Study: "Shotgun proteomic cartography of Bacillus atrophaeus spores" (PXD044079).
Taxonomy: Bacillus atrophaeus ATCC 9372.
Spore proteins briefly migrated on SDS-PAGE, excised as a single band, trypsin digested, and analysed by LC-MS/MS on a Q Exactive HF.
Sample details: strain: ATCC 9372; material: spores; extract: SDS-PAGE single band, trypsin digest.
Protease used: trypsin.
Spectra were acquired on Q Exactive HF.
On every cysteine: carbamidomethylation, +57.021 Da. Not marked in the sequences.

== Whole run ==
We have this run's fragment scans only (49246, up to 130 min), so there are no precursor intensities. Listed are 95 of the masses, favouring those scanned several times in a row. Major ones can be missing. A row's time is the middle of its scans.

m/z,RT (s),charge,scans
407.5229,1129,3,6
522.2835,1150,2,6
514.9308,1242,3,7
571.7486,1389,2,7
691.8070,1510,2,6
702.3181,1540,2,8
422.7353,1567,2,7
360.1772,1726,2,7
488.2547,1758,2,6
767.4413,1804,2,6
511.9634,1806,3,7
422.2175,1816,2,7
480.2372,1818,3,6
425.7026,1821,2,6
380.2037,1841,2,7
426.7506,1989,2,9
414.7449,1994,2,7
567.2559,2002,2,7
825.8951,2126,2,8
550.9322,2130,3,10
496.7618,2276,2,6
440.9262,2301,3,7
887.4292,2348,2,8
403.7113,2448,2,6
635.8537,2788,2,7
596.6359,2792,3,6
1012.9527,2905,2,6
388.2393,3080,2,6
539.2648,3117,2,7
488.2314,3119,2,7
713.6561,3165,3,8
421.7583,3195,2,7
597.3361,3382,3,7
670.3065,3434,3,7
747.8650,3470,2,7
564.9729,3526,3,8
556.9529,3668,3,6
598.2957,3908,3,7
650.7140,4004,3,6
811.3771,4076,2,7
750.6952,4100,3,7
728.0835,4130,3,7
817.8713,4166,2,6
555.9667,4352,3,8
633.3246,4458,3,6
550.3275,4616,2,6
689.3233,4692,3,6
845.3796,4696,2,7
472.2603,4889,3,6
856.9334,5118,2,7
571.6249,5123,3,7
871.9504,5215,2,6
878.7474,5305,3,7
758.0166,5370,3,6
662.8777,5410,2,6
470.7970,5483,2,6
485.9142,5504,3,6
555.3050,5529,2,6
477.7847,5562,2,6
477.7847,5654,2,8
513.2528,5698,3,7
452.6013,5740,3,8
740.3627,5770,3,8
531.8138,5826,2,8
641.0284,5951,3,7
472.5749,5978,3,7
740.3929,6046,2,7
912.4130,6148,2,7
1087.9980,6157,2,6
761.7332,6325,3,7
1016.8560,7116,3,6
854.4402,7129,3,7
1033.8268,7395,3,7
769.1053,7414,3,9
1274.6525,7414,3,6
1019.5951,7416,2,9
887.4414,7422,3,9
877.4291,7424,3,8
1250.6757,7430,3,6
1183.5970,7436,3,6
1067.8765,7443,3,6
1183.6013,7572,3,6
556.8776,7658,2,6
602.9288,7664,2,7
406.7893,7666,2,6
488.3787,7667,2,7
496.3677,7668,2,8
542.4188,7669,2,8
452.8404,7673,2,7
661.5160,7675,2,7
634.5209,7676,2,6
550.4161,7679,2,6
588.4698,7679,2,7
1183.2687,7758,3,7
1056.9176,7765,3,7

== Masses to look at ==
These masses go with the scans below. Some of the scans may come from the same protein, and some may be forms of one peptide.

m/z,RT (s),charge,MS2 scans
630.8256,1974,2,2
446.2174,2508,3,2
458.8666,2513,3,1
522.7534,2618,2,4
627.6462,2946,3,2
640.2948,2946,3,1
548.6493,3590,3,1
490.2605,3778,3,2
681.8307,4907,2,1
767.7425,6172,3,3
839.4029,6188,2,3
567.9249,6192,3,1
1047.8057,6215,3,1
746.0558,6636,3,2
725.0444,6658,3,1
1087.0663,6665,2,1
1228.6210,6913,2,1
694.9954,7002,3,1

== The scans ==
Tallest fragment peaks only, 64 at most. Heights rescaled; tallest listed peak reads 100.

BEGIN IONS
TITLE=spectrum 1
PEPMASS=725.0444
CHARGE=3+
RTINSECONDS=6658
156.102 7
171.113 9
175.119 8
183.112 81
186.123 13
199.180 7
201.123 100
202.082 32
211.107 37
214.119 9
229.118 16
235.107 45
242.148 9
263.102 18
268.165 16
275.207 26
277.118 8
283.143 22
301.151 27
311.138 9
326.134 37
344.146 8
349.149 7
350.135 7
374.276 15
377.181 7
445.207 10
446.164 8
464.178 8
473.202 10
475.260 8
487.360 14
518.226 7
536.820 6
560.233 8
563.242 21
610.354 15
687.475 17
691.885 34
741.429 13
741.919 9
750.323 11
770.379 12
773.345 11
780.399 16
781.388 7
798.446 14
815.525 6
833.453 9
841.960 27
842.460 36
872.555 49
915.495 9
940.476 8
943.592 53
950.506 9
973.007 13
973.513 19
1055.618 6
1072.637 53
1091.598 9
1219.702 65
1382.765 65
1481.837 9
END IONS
Annotated peaks: 186.123 internal-NV-CO, 201.123 a2, 202.082 internal-SN, 211.107 b2-H2O, 214.119 internal-NV, 229.118 b2, 235.107 internal-FS, 263.102 internal-DF, 275.207 y2, 277.118 internal-FE, 283.143 internal-YF-CO, 301.151 internal-SNV, 311.138 internal-YF, 326.134 b3-H2O, 344.146 b3, 349.149 internal-FSN, 350.135 internal-DFS, 374.276 y3, 377.181 internal-NVY, 464.178 internal-DFSN, 473.202 b4-H2O, 487.360 y4, 536.820 y10++, 560.233 b5-H2O, 610.354 y11++, 687.475 y6, 691.885 y12++, 741.429 y13++, 773.345 b7-H2O, 798.446 y14++, 815.525 y7, 833.453 y15-NH3++, 841.960 y15++, 842.460 y15++ 13C, 872.555 y8, 915.495 y16++, 943.592 y9, 973.007 y17++, 973.513 y17++ 13C, 1055.618 y10-NH3, 1072.637 y10, 1219.702 y11, 1382.765 y12, 1481.837 y13
Proposed peptide: EVDFSNVYFEAGQSLLVKK [very high, 99%]

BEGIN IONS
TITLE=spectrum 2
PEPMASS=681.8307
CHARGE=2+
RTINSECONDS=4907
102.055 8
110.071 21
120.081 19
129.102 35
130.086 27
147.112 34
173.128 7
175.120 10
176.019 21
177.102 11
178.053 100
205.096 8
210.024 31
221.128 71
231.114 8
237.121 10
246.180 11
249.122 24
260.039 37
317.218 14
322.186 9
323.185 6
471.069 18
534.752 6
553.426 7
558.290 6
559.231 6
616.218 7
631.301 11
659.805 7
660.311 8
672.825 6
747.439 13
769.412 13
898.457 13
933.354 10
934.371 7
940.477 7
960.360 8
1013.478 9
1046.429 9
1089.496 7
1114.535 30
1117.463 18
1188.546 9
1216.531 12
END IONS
Annotated peaks: 120.081 immonium F, 129.102 y1-H2O, 130.086 y1-NH3, 147.112 y1, 221.128 a2, 231.114 b2-H2O, 246.180 y2, 249.122 b2, 317.218 y3, 616.218 b5, 631.301 y11++, 672.825 p-H2O++, 747.439 y7, 898.457 y8, 933.354 b8, 1013.478 y9, 1046.429 b9, 1114.535 y10, 1117.463 b10, 1188.546 a11, 1216.531 b11
Proposed peptide: TFTDEPYGIAVK with a sodium ion in place of a proton (+21.982 Da); the site is not settled [high, 90%]

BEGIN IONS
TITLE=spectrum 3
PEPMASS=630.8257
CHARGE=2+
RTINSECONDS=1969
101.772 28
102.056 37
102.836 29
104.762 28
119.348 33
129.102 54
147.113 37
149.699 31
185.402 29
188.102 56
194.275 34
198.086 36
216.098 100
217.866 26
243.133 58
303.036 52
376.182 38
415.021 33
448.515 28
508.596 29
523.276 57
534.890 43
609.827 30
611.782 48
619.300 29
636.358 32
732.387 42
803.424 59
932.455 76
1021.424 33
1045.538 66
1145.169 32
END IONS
Annotated peaks: 102.056 immonium E, 129.102 y1-H2O, 147.113 y1, 188.102 a2, 198.086 b2-H2O, 216.098 b2, 243.133 internal-LE, 376.182 y3, 523.276 y9++, 619.300 y5, 732.387 y6, 803.424 y7, 932.455 y8, 1045.538 y9
Proposed peptide: NTLEAIKDNDK [very high, 99%]

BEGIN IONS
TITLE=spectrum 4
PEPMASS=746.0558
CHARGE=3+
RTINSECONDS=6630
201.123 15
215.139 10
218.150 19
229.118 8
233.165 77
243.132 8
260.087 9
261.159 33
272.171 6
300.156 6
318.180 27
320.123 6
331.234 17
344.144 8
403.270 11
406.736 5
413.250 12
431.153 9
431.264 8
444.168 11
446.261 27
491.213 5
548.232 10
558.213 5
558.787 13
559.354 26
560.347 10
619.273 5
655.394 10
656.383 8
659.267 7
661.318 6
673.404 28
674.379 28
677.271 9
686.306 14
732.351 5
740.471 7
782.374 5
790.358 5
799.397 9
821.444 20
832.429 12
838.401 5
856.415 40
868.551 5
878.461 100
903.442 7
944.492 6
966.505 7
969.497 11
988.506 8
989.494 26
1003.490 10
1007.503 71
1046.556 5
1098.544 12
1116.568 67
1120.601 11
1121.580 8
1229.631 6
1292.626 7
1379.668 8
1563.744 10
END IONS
Annotated peaks: 201.123 y2-NH3, 215.139 internal-IE-CO, 218.150 y2, 229.118 internal-DI, 233.165 a2, 243.132 internal-IE, 260.087 internal-SGD, 261.159 b2, 300.156 internal-IEG, 318.180 b3, 320.123 internal-GFD, 331.234 y3, 344.144 internal-DID, 403.270 a4, 413.250 b4-H2O, 431.264 b4, 446.261 y4, 491.213 internal-FDID, 558.787 b11++, 559.354 b5, 655.394 b6-H2O, 656.383 b6-NH3, 673.404 b6, 674.379 y6, 782.374 y15++, 821.444 y7, 878.461 y8, 903.442 y17++, 988.506 y19++, 989.494 y9-H2O, 1007.503 y9, 1098.544 b11-H2O, 1116.568 b11, 1292.626 y12, 1379.668 y13, 1563.744 y15
Proposed peptide: LFGLKNPSSGDIEGFDIDIAK [very high, 99%]

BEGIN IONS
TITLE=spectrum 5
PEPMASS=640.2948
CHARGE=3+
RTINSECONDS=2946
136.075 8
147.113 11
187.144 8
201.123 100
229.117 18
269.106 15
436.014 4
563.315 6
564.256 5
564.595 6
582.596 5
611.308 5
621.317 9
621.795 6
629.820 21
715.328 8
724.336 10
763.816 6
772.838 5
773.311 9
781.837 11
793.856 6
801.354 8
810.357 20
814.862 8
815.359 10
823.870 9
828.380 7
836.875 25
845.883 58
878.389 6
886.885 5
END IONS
Annotated peaks: 147.113 y1, 201.123 a2, 229.117 b2, 564.256 y15+++, 564.595 y15+++ 13C, 715.328 y12-H2O++, 724.336 y12++, 801.354 y14-H2O++, 810.357 y14++, 836.875 y15-H2O++, 845.883 y15++, 886.885 b16++
Proposed peptide: DIAGDENKAEFKEVTSK and a calcium ion in place of two protons (+37.947 Da), position not fixed by the fragments [low, 40%]

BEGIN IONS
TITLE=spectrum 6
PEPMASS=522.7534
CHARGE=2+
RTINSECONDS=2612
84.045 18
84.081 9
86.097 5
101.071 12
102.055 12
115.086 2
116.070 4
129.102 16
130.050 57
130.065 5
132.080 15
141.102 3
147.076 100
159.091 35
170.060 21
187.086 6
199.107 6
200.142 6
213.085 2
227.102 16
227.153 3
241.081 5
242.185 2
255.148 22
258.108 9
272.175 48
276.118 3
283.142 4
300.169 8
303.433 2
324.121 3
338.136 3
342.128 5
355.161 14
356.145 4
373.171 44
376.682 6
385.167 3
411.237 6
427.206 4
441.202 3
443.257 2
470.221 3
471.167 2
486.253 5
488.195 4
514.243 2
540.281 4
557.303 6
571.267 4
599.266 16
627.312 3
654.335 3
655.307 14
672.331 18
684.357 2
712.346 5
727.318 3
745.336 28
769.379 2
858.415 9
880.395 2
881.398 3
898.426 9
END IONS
Annotated peaks: 84.045 immonium E-H2O, 84.081 immonium K-NH3, 86.097 immonium L/I, 101.071 immonium Q, 102.055 immonium E, 130.050 y1-NH3, 147.076 y1, 159.091 immonium W, 199.107 internal-PE-CO, 213.085 internal-DP, 227.102 internal-PE, 242.185 internal-IK, 258.108 y2-H2O, 272.175 a2, 276.118 y2, 300.169 b2, 342.128 internal-EDP, 355.161 y3-H2O, 356.145 y3-NH3, 373.171 y3, 376.682 b6-NH3++, 411.237 b3-NH3, 441.202 b7-NH3++, 470.221 internal-KEDP, 471.167 y4-NH3, 486.253 internal-IKED, 488.195 y4, 514.243 p-NH3++, 540.281 b4-NH3, 557.303 b4, 655.307 b5-NH3, 672.331 b5, 727.318 y6-H2O, 745.336 y6, 769.379 b6, 858.415 y7, 881.398 b7-NH3, 898.426 b7
Proposed peptide: WIKEDPEQ [very high, 99%]

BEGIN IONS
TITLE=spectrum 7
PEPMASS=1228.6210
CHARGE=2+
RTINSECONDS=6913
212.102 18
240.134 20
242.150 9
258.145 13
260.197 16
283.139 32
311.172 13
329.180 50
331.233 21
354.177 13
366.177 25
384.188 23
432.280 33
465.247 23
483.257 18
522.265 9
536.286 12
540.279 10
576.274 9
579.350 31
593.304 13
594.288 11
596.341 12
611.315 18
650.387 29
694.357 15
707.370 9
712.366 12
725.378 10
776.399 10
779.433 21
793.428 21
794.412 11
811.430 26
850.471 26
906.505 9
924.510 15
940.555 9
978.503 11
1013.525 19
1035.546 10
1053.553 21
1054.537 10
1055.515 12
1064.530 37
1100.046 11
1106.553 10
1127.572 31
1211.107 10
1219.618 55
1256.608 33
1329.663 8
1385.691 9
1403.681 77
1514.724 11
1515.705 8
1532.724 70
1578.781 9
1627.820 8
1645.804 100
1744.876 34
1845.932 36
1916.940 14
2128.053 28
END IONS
Annotated peaks: 212.102 internal-PN, 240.134 b2-H2O, 258.145 b2, 260.197 y2, 283.139 internal-APN, 311.172 b3-H2O, 329.180 b3, 331.233 y3, 354.177 internal-APNA, 384.188 internal-PNAT, 432.280 y4, 483.257 internal-PNATV, 522.265 b5-H2O, 540.279 b5, 579.350 y5, 593.304 b6-H2O, 594.288 b6-NH3, 596.341 internal-PNATVL, 611.315 b6, 650.387 y6, 694.357 b7-H2O, 712.366 b7, 779.433 y7, 793.428 b8-H2O, 794.412 b8-NH3, 811.430 b8, 850.471 y8, 906.505 b9-H2O, 924.510 b9, 1013.525 y9, 1035.546 b10-H2O, 1053.553 b10, 1055.515 y19-H2O++, 1064.530 y19++, 1100.046 y20++, 1127.572 y10, 1219.618 p-H2O++, 1256.608 y11, 1329.663 b12, 1385.691 y12-H2O, 1403.681 y12, 1514.724 y13-H2O, 1515.705 y13-NH3, 1532.724 y13, 1627.820 y14-H2O, 1645.804 y14, 1744.876 y15, 1845.932 y16, 1916.940 y17, 2128.053 y19
Proposed peptide: EKAPNATVLEFENYAEAFTALK [very high, 99%]

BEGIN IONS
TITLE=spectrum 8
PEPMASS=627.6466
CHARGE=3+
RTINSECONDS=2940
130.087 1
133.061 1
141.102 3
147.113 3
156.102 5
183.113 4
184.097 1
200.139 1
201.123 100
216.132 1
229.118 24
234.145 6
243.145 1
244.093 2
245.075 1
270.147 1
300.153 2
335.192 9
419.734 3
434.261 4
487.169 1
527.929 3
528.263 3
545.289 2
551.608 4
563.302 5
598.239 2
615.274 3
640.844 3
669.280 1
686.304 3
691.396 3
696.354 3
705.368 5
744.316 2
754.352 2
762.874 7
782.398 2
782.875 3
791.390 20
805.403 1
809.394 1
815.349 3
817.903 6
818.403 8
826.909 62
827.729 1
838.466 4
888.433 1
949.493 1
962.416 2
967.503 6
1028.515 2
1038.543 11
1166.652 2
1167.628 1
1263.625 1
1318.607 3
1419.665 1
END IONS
Annotated peaks: 130.087 y1-NH3, 147.113 y1, 200.139 internal-KA, 201.123 a2, 216.132 y2-H2O, 229.118 b2, 234.145 y2, 243.145 internal-NK, 244.093 internal-EN, 245.075 internal-DE, 300.153 b3, 335.192 y3, 419.734 y7++, 434.261 y4, 527.929 y14+++, 528.263 y14+++ 13C, 545.289 y5-H2O, 551.608 y15+++, 563.302 y5, 640.844 y11++, 691.396 y6, 696.354 y12-H2O++, 705.368 y12++, 762.874 y13++, 782.875 y14-NH3++, 791.390 y14++, 817.903 y15-H2O++, 818.403 y15-NH3++, 826.909 y15++, 838.466 y7, 949.493 y8-H2O, 967.503 y8, 1038.543 y9, 1166.652 y10
Proposed peptide: DIAGDENKAEFKEVTSK [very high, 99%]

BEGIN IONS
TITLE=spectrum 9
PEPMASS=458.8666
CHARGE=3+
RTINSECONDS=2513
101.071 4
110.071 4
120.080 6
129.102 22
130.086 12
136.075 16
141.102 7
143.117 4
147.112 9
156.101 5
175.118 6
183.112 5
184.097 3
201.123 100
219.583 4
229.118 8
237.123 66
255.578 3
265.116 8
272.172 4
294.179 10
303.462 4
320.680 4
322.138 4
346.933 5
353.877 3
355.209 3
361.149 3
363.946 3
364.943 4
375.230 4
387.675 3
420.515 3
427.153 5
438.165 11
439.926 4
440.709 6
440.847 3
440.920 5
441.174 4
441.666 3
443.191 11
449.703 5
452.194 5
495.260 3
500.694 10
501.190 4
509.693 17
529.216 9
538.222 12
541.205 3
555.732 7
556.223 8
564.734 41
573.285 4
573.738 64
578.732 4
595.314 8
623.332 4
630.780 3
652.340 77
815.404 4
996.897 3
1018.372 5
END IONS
Against scan 8, the neutral mass is about 506.34 Da lighter. Recurring here: scan 8's b2 and y1. Moved by the same mass, divided by the ion's charge: scan 8's y11++ to 387.675 (y6++ here), y12++ to 452.194 (y7++ here), y14++ to 538.222 (y9++ here), y15++ to 573.738 (y10++ here).
Annotated peaks: 120.080 immonium F, 129.102 y1-H2O, 130.086 y1-NH3, 147.112 y1, 201.123 a2, 229.118 b2, 294.179 y2, 322.138 y5-NH3++, 387.675 y6++, 443.191 y7-H2O++, 452.194 y7++, 501.190 y8-NH3++, 529.216 y9-H2O++, 538.222 y9++, 541.205 b10++, 564.734 y10-H2O++, 573.738 y10++
Proposed peptide: DIAGDENKAEFK and a calcium ion in place of two protons (+37.947 Da), position not fixed by the fragments [high, 90%]

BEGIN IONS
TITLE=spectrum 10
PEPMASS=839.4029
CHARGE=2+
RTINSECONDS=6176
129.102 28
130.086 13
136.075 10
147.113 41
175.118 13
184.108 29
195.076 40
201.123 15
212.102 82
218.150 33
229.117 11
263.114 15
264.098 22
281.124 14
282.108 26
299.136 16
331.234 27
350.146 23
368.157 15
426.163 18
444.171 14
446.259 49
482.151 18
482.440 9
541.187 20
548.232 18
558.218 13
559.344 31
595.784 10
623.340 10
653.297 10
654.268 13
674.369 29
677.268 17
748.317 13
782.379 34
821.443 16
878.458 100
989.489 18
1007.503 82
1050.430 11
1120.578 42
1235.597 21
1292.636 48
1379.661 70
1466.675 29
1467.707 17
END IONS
Relative to scan 4, this peptide measures about 558.35 Da lighter. The peaks in common include scan 4's y4, y6, y7, y8, y9, y12, y13 and y15++. Shifted by that mass: that scan's b11 to 558.218 (b6 here).
Annotated peaks: 129.102 y1-H2O, 130.086 y1-NH3, 147.113 y1, 184.108 a2, 195.076 b2-NH3, 201.123 y2-NH3, 212.102 b2, 218.150 y2, 229.117 internal-DI, 281.124 b3-H2O, 282.108 b3-NH3, 299.136 b3, 331.234 y3, 368.157 b4-H2O, 426.163 b5-NH3, 444.171 internal-PSSGD, 446.259 y4, 541.187 b6-NH3, 558.218 b6, 559.344 y5, 653.297 b7-H2O, 654.268 b7-NH3, 674.369 y6, 782.379 y15++, 821.443 y7, 878.458 y8, 989.489 y9-H2O, 1007.503 y9, 1120.578 y10, 1235.597 y11, 1292.636 y12, 1379.661 y13, 1466.675 y14
Proposed peptide: NPSSGDIEGFDIDIAK [very high, 99%]

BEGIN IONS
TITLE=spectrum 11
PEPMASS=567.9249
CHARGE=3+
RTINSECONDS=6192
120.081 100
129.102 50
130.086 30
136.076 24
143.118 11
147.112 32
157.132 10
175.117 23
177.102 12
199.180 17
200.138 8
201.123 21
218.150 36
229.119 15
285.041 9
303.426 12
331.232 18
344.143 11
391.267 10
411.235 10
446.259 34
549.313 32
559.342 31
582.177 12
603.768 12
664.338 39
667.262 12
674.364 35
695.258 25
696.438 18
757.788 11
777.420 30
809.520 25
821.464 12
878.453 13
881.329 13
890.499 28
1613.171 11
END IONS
Compared with scan 10, this peptide measures about 23.96 Da heavier. The peaks in common include scan 10's y1, y2, y3, y4, y5, y6 and y8. Shifted by that mass: that scan's b6 to 582.177.
Annotated peaks: 120.081 immonium F, 129.102 y1-H2O, 130.086 y1-NH3, 147.112 y1, 200.138 y2-H2O, 201.123 y2-NH3, 218.150 y2, 229.119 internal-DI, 331.232 y3, 344.143 internal-DID, 446.259 y4, 559.342 y5, 582.177 b6, 667.262 a7, 674.364 y6, 695.258 b7, 878.453 y8, 881.329 b9
Proposed peptide: NPSSGDIEGFDIDIAK, carrying an aluminium ion in place of three protons (+23.958 Da) at an undetermined site [high, 90%]

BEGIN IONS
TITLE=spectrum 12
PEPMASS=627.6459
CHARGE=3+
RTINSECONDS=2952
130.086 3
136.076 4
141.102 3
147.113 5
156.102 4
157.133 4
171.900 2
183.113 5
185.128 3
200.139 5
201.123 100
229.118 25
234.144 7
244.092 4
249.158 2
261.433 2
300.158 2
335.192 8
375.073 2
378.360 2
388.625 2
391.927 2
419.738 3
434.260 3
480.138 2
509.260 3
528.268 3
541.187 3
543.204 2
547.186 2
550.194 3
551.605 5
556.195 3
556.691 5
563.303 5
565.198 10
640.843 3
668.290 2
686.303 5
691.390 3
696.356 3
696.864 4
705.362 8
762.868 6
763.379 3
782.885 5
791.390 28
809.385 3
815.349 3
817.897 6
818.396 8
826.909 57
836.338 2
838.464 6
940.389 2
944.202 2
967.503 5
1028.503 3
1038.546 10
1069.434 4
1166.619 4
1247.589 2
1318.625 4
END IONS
Same precursor as scan 8 and at about the same time. Recurring here: scan 8's y7++, y8, y9, y11++, y12++, y14++, y15++ and y15+++.
Annotated peaks: 130.086 y1-NH3, 147.113 y1, 157.133 internal-IA-CO, 185.128 internal-IA, 200.139 internal-KA, 201.123 a2, 229.118 b2, 234.144 y2, 244.092 internal-EN, 300.158 b3, 335.192 y3, 419.738 y7++, 434.260 y4, 551.605 y15+++, 563.303 y5, 640.843 y11++, 691.390 y6, 696.356 y12-H2O++, 696.864 y12-H2O++ 13C, 705.362 y12++, 782.885 y14-NH3++, 791.390 y14++, 817.897 y15-H2O++, 818.396 y15-NH3++, 826.909 y15++, 838.464 y7, 967.503 y8, 1038.546 y9, 1318.625 b12
Proposed peptide: DIAGDENKAEFKEVTSK [very high, 99%]

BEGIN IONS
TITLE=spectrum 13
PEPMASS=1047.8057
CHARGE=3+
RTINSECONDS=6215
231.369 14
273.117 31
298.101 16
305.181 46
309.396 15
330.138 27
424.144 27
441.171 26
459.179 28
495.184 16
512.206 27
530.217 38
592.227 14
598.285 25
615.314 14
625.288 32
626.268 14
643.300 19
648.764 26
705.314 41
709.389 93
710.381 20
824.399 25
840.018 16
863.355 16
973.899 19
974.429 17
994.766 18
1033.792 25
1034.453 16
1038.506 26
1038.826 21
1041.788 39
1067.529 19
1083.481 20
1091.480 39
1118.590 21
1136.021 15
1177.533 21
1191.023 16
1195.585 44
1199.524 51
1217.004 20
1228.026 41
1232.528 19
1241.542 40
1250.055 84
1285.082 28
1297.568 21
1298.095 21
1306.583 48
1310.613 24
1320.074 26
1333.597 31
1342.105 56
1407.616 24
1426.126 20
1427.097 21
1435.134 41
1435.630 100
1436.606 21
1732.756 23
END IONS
Annotated peaks: none made
Proposed peptide: no reliable match

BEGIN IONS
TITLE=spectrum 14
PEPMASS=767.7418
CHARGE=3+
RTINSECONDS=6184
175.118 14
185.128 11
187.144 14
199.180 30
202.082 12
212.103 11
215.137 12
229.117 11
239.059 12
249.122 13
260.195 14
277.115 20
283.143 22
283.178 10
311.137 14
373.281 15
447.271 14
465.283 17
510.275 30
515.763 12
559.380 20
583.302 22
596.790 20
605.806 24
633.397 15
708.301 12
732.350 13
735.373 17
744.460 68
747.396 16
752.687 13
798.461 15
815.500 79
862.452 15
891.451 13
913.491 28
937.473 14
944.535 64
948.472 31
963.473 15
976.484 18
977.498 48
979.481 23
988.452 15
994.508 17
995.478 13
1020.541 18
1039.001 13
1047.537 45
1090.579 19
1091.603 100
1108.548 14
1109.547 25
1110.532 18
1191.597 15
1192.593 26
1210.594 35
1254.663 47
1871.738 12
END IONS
Annotated peaks: 202.082 internal-SN, 229.117 internal-EV, 249.122 internal-FE-CO, 277.115 internal-FE, 283.143 internal-YF-CO, 311.137 internal-YF, 515.763 b9-NH3++, 559.380 y5, 583.302 b5-NH3, 596.790 b10-H2O++, 605.806 b10++, 744.460 y7, 747.396 b6, 798.461 y8-NH3, 815.500 y8, 944.535 y9, 948.472 b8, 963.473 b17-NH3++, 1047.537 b9, 1091.603 y10, 1192.593 b10-H2O, 1210.594 b10, 1254.663 y11
Proposed peptide: KKEVDFSNVYFEAGQSLLVK [high, 90%]
Probable second peptide in the scan: IITHPNFNGNTLDNDIM(ox)LIK, charge 3, m/z 767.06; its peaks: 260.195 y2, 373.281 y3, 465.283 b4, 633.397 y5, 977.498 y8, 994.508 b9, 1090.579 y9, 1108.548 b10

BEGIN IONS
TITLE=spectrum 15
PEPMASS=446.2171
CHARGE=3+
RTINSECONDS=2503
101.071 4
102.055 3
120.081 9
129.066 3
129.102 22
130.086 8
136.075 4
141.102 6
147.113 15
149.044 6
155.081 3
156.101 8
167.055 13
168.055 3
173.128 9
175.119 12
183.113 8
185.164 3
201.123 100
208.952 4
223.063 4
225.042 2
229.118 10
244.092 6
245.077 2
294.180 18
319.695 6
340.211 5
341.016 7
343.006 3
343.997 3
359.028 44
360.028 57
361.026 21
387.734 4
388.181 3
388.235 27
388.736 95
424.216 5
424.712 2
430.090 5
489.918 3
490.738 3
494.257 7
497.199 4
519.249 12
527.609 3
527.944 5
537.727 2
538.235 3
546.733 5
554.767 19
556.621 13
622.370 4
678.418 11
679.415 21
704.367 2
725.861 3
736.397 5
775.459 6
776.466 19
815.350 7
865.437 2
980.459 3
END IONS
Relative to scan 9, this peptide measures about 37.95 Da lighter. The peaks in common include scan 9's b2, y1 and y2. Shifted by that mass, divided by the ion's charge: scan 9's y9++ to 519.249, y10++ to 554.767.
Annotated peaks: 102.055 immonium E, 120.081 immonium F, 129.102 y1-H2O, 130.086 y1-NH3, 147.113 y1, 201.123 a2, 229.118 b2, 244.092 internal-AGD, 294.180 y2, 424.216 y7-H2O++, 424.712 y7-NH3++, 490.738 y8++, 494.257 y4, 519.249 y9++, 554.767 y10++, 736.397 y6, 865.437 y7, 980.459 y8
Proposed peptide: DIAGDENKAEFK [very high, 99%]

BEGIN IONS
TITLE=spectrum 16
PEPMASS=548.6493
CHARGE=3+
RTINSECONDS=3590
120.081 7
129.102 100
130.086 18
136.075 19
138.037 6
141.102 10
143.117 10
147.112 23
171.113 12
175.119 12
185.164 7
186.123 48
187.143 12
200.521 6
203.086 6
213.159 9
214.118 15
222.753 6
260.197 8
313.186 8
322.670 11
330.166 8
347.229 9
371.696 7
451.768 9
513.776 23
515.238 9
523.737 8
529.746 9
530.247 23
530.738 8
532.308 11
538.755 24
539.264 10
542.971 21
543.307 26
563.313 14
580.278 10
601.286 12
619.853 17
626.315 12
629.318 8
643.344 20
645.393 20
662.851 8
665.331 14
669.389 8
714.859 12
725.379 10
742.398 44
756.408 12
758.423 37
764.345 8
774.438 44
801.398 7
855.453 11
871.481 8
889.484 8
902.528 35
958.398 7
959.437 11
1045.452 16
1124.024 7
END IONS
Annotated peaks: 129.102 y1-H2O, 130.086 y1-NH3, 147.112 y1, 185.164 internal-LV-CO, 186.123 b2, 213.159 internal-LV, 260.197 y2, 330.166 internal-SEL, 347.229 y3, 451.768 y8++, 532.308 y5, 542.971 p-NH3+++, 543.307 p-NH3+++ 13C, 626.315 b6-NH3, 643.344 b6, 645.393 y6, 725.379 b7-NH3, 758.423 y14++, 774.438 y7, 902.528 y8
Proposed peptide: KGQSELVKEINASLK [very high, 99%]

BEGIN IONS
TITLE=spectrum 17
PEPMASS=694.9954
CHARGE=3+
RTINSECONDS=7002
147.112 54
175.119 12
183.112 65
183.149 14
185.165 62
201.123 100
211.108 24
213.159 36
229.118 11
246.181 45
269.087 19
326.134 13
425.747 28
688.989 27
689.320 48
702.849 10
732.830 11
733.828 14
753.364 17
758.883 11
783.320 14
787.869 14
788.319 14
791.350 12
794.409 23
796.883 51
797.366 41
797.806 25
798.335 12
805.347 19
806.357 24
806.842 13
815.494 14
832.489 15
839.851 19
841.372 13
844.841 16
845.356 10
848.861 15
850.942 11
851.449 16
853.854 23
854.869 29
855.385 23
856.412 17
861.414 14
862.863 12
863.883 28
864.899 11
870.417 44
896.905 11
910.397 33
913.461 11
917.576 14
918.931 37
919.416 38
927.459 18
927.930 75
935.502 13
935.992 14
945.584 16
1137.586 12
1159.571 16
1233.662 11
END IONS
Annotated peaks: 147.112 y1, 185.165 internal-LV-CO, 201.123 a2, 211.108 b2-H2O, 213.159 internal-LV, 229.118 b2, 246.181 y2, 326.134 b3-H2O, 688.989 p-H2O+++, 689.320 p-NH3+++, 753.364 y13++, 791.350 b7, 796.883 y14++, 815.494 y8, 861.414 y15-H2O++, 870.417 y15++, 918.931 y16-H2O++, 919.416 y16-NH3++, 927.930 y16++
Proposed peptide: EVDFSNVYFEAGQSLLVK with a calcium ion in place of two protons (+37.947 Da) (unlocalised) [low, 40%]

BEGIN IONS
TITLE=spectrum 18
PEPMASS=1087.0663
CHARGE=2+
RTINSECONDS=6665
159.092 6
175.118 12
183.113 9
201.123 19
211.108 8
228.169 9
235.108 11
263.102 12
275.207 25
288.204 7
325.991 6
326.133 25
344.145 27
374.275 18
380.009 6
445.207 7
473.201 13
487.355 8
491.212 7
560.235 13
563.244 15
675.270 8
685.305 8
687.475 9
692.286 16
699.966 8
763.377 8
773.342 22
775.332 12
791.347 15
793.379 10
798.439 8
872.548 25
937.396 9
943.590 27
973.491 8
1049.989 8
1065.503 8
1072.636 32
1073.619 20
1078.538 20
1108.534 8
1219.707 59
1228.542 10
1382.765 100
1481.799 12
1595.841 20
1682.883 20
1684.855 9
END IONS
The same neutral mass as scan 1, in a different charge state and at about the same time. Shared peaks include scan 1's y4, y6, y8, y9, y10, y11, y12 and y14++.
Annotated peaks: 201.123 a2, 211.108 b2-H2O, 228.169 internal-VK, 235.108 internal-FS, 263.102 internal-DF, 275.207 y2, 326.133 b3-H2O, 344.145 b3, 374.275 y3, 473.201 b4-H2O, 487.355 y4, 491.212 b4, 560.235 b5-H2O, 687.475 y6, 692.286 b6, 773.342 b7-H2O, 791.347 b7, 798.439 y14++, 872.548 y8, 937.396 b8-NH3, 943.590 y9, 1072.636 y10, 1078.538 p-NH3++, 1219.707 y11, 1382.765 y12, 1682.883 y15
Proposed peptide: EVDFSNVYFEAGQSLLVKK [very high, 99%]

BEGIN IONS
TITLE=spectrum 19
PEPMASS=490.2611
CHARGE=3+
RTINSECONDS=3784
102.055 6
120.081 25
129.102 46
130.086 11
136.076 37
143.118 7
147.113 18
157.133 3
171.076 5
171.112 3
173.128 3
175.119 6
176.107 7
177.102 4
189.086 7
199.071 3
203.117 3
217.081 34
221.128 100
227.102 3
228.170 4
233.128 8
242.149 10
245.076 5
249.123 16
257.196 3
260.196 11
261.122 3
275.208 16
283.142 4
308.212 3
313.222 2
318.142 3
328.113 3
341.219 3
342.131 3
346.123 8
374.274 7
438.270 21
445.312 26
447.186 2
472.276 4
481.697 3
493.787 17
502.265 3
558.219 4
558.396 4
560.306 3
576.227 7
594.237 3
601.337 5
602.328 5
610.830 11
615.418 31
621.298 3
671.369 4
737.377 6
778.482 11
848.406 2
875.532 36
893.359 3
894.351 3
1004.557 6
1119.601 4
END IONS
Against scan 2, this peptide measures about 106.11 Da heavier. Recurring here: that scan's b2 and y1. Shifted by that mass: scan 2's y9 to 1119.601 (y10 here).
Annotated peaks: 102.055 immonium E, 120.081 immonium F, 129.102 y1-H2O, 130.086 y1-NH3, 136.076 immonium Y, 143.118 internal-GI-CO, 147.113 y1, 171.112 internal-GI, 189.086 internal-TD-CO, 199.071 internal-TD-H2O, 217.081 internal-TD, 221.128 a2, 227.102 internal-EP, 228.170 internal-VK, 233.128 internal-PY-CO, 242.149 internal-GIA, 245.076 internal-DE, 249.123 b2, 257.196 y2-H2O, 261.122 internal-PY, 275.208 y2, 308.212 y6++, 318.142 internal-PYG, 328.113 internal-TDE-H2O, 341.219 internal-GIAV, 342.131 internal-DEP, 346.123 internal-TDE, 374.274 y3, 438.270 y8++, 445.312 y4, 447.186 b4-H2O, 493.787 y9-H2O++, 502.265 internal-PYGIA, 558.396 y5, 560.306 y10++, 576.227 b5-H2O, 594.237 b5, 610.830 y11++, 615.418 y6, 778.482 y7, 875.532 y8, 893.359 b8-H2O, 1119.601 y10
Proposed peptide: TFTDEPYGIAVKK [very high, 99%]

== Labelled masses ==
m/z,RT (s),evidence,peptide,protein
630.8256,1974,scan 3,NTLEAIKDNDK,Glutamine ABC transporter (Glutamine-binding lipoprotein) (A0ABM5LZH1)
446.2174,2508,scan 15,DIAGDENKAEFK,Glutamine ABC transporter (Glutamine-binding lipoprotein) (A0ABM5LZH1)
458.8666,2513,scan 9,"DIAGDENKAEFK and a calcium ion in place of two protons (+37.947 Da), position not fixed by the fragments",Glutamine ABC transporter (Glutamine-binding lipoprotein) (A0ABM5LZH1)
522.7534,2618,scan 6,WIKEDPEQ,Glutamine ABC transporter (Glutamine-binding lipoprotein) (A0ABM5LZH1)
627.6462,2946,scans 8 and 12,DIAGDENKAEFKEVTSK,Glutamine ABC transporter (Glutamine-binding lipoprotein) (A0ABM5LZH1)
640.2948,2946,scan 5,"DIAGDENKAEFKEVTSK, carrying a calcium ion in place of two protons (+37.947 Da) at an undetermined site (only a guess)","Glutamine ABC transporter (Glutamine-binding lipoprotein) (A0ABM5LZH1), if the peptide is right"
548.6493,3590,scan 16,KGQSELVKEINASLK,Glutamine ABC transporter (Glutamine-binding lipoprotein) (A0ABM5LZH1)
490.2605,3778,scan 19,TFTDEPYGIAVKK,Glutamine ABC transporter (Glutamine-binding lipoprotein) (A0ABM5LZH1)
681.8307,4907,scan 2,"TFTDEPYGIAVK, carrying a sodium ion in place of a proton (+21.982 Da) at an undetermined site",Glutamine ABC transporter (Glutamine-binding lipoprotein) (A0ABM5LZH1)
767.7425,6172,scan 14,KKEVDFSNVYFEAGQSLLVK,Glutamine ABC transporter (Glutamine-binding lipoprotein) (A0ABM5LZH1)
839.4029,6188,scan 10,NPSSGDIEGFDIDIAK,Glutamine ABC transporter (Glutamine-binding lipoprotein) (A0ABM5LZH1)
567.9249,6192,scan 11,"NPSSGDIEGFDIDIAK and an aluminium ion in place of three protons (+23.958 Da), position not fixed by the fragments",Glutamine ABC transporter (Glutamine-binding lipoprotein) (A0ABM5LZH1)
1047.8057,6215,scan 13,unknown,-
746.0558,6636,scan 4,LFGLKNPSSGDIEGFDIDIAK,Glutamine ABC transporter (Glutamine-binding lipoprotein) (A0ABM5LZH1)
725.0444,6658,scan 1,EVDFSNVYFEAGQSLLVKK,Glutamine ABC transporter (Glutamine-binding lipoprotein) (A0ABM5LZH1)
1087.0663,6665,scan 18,EVDFSNVYFEAGQSLLVKK,Glutamine ABC transporter (Glutamine-binding lipoprotein) (A0ABM5LZH1)
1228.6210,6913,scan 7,EKAPNATVLEFENYAEAFTALK,Glutamine ABC transporter (Glutamine-binding lipoprotein) (A0ABM5LZH1)
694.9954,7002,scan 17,"EVDFSNVYFEAGQSLLVK plus a calcium ion in place of two protons (+37.947 Da), site not determined (only a guess)","Glutamine ABC transporter (Glutamine-binding lipoprotein) (A0ABM5LZH1), if the peptide is right"

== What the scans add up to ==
- Scans 1, 2, 3, 4, 6, 7, 8, 9, 10, 11, 12, 14, 15, 16, 18 and 19: 12 peptides of Glutamine ABC transporter (Glutamine-binding lipoprotein) (BATR1942_11435, A0ABM5LZH1). These scans cover residues 39-49, 60-80, 85-101, 126-146, 176-197, 227-253 and 268-275 of its 275 residues. Scans 5 and 17 may belong here too.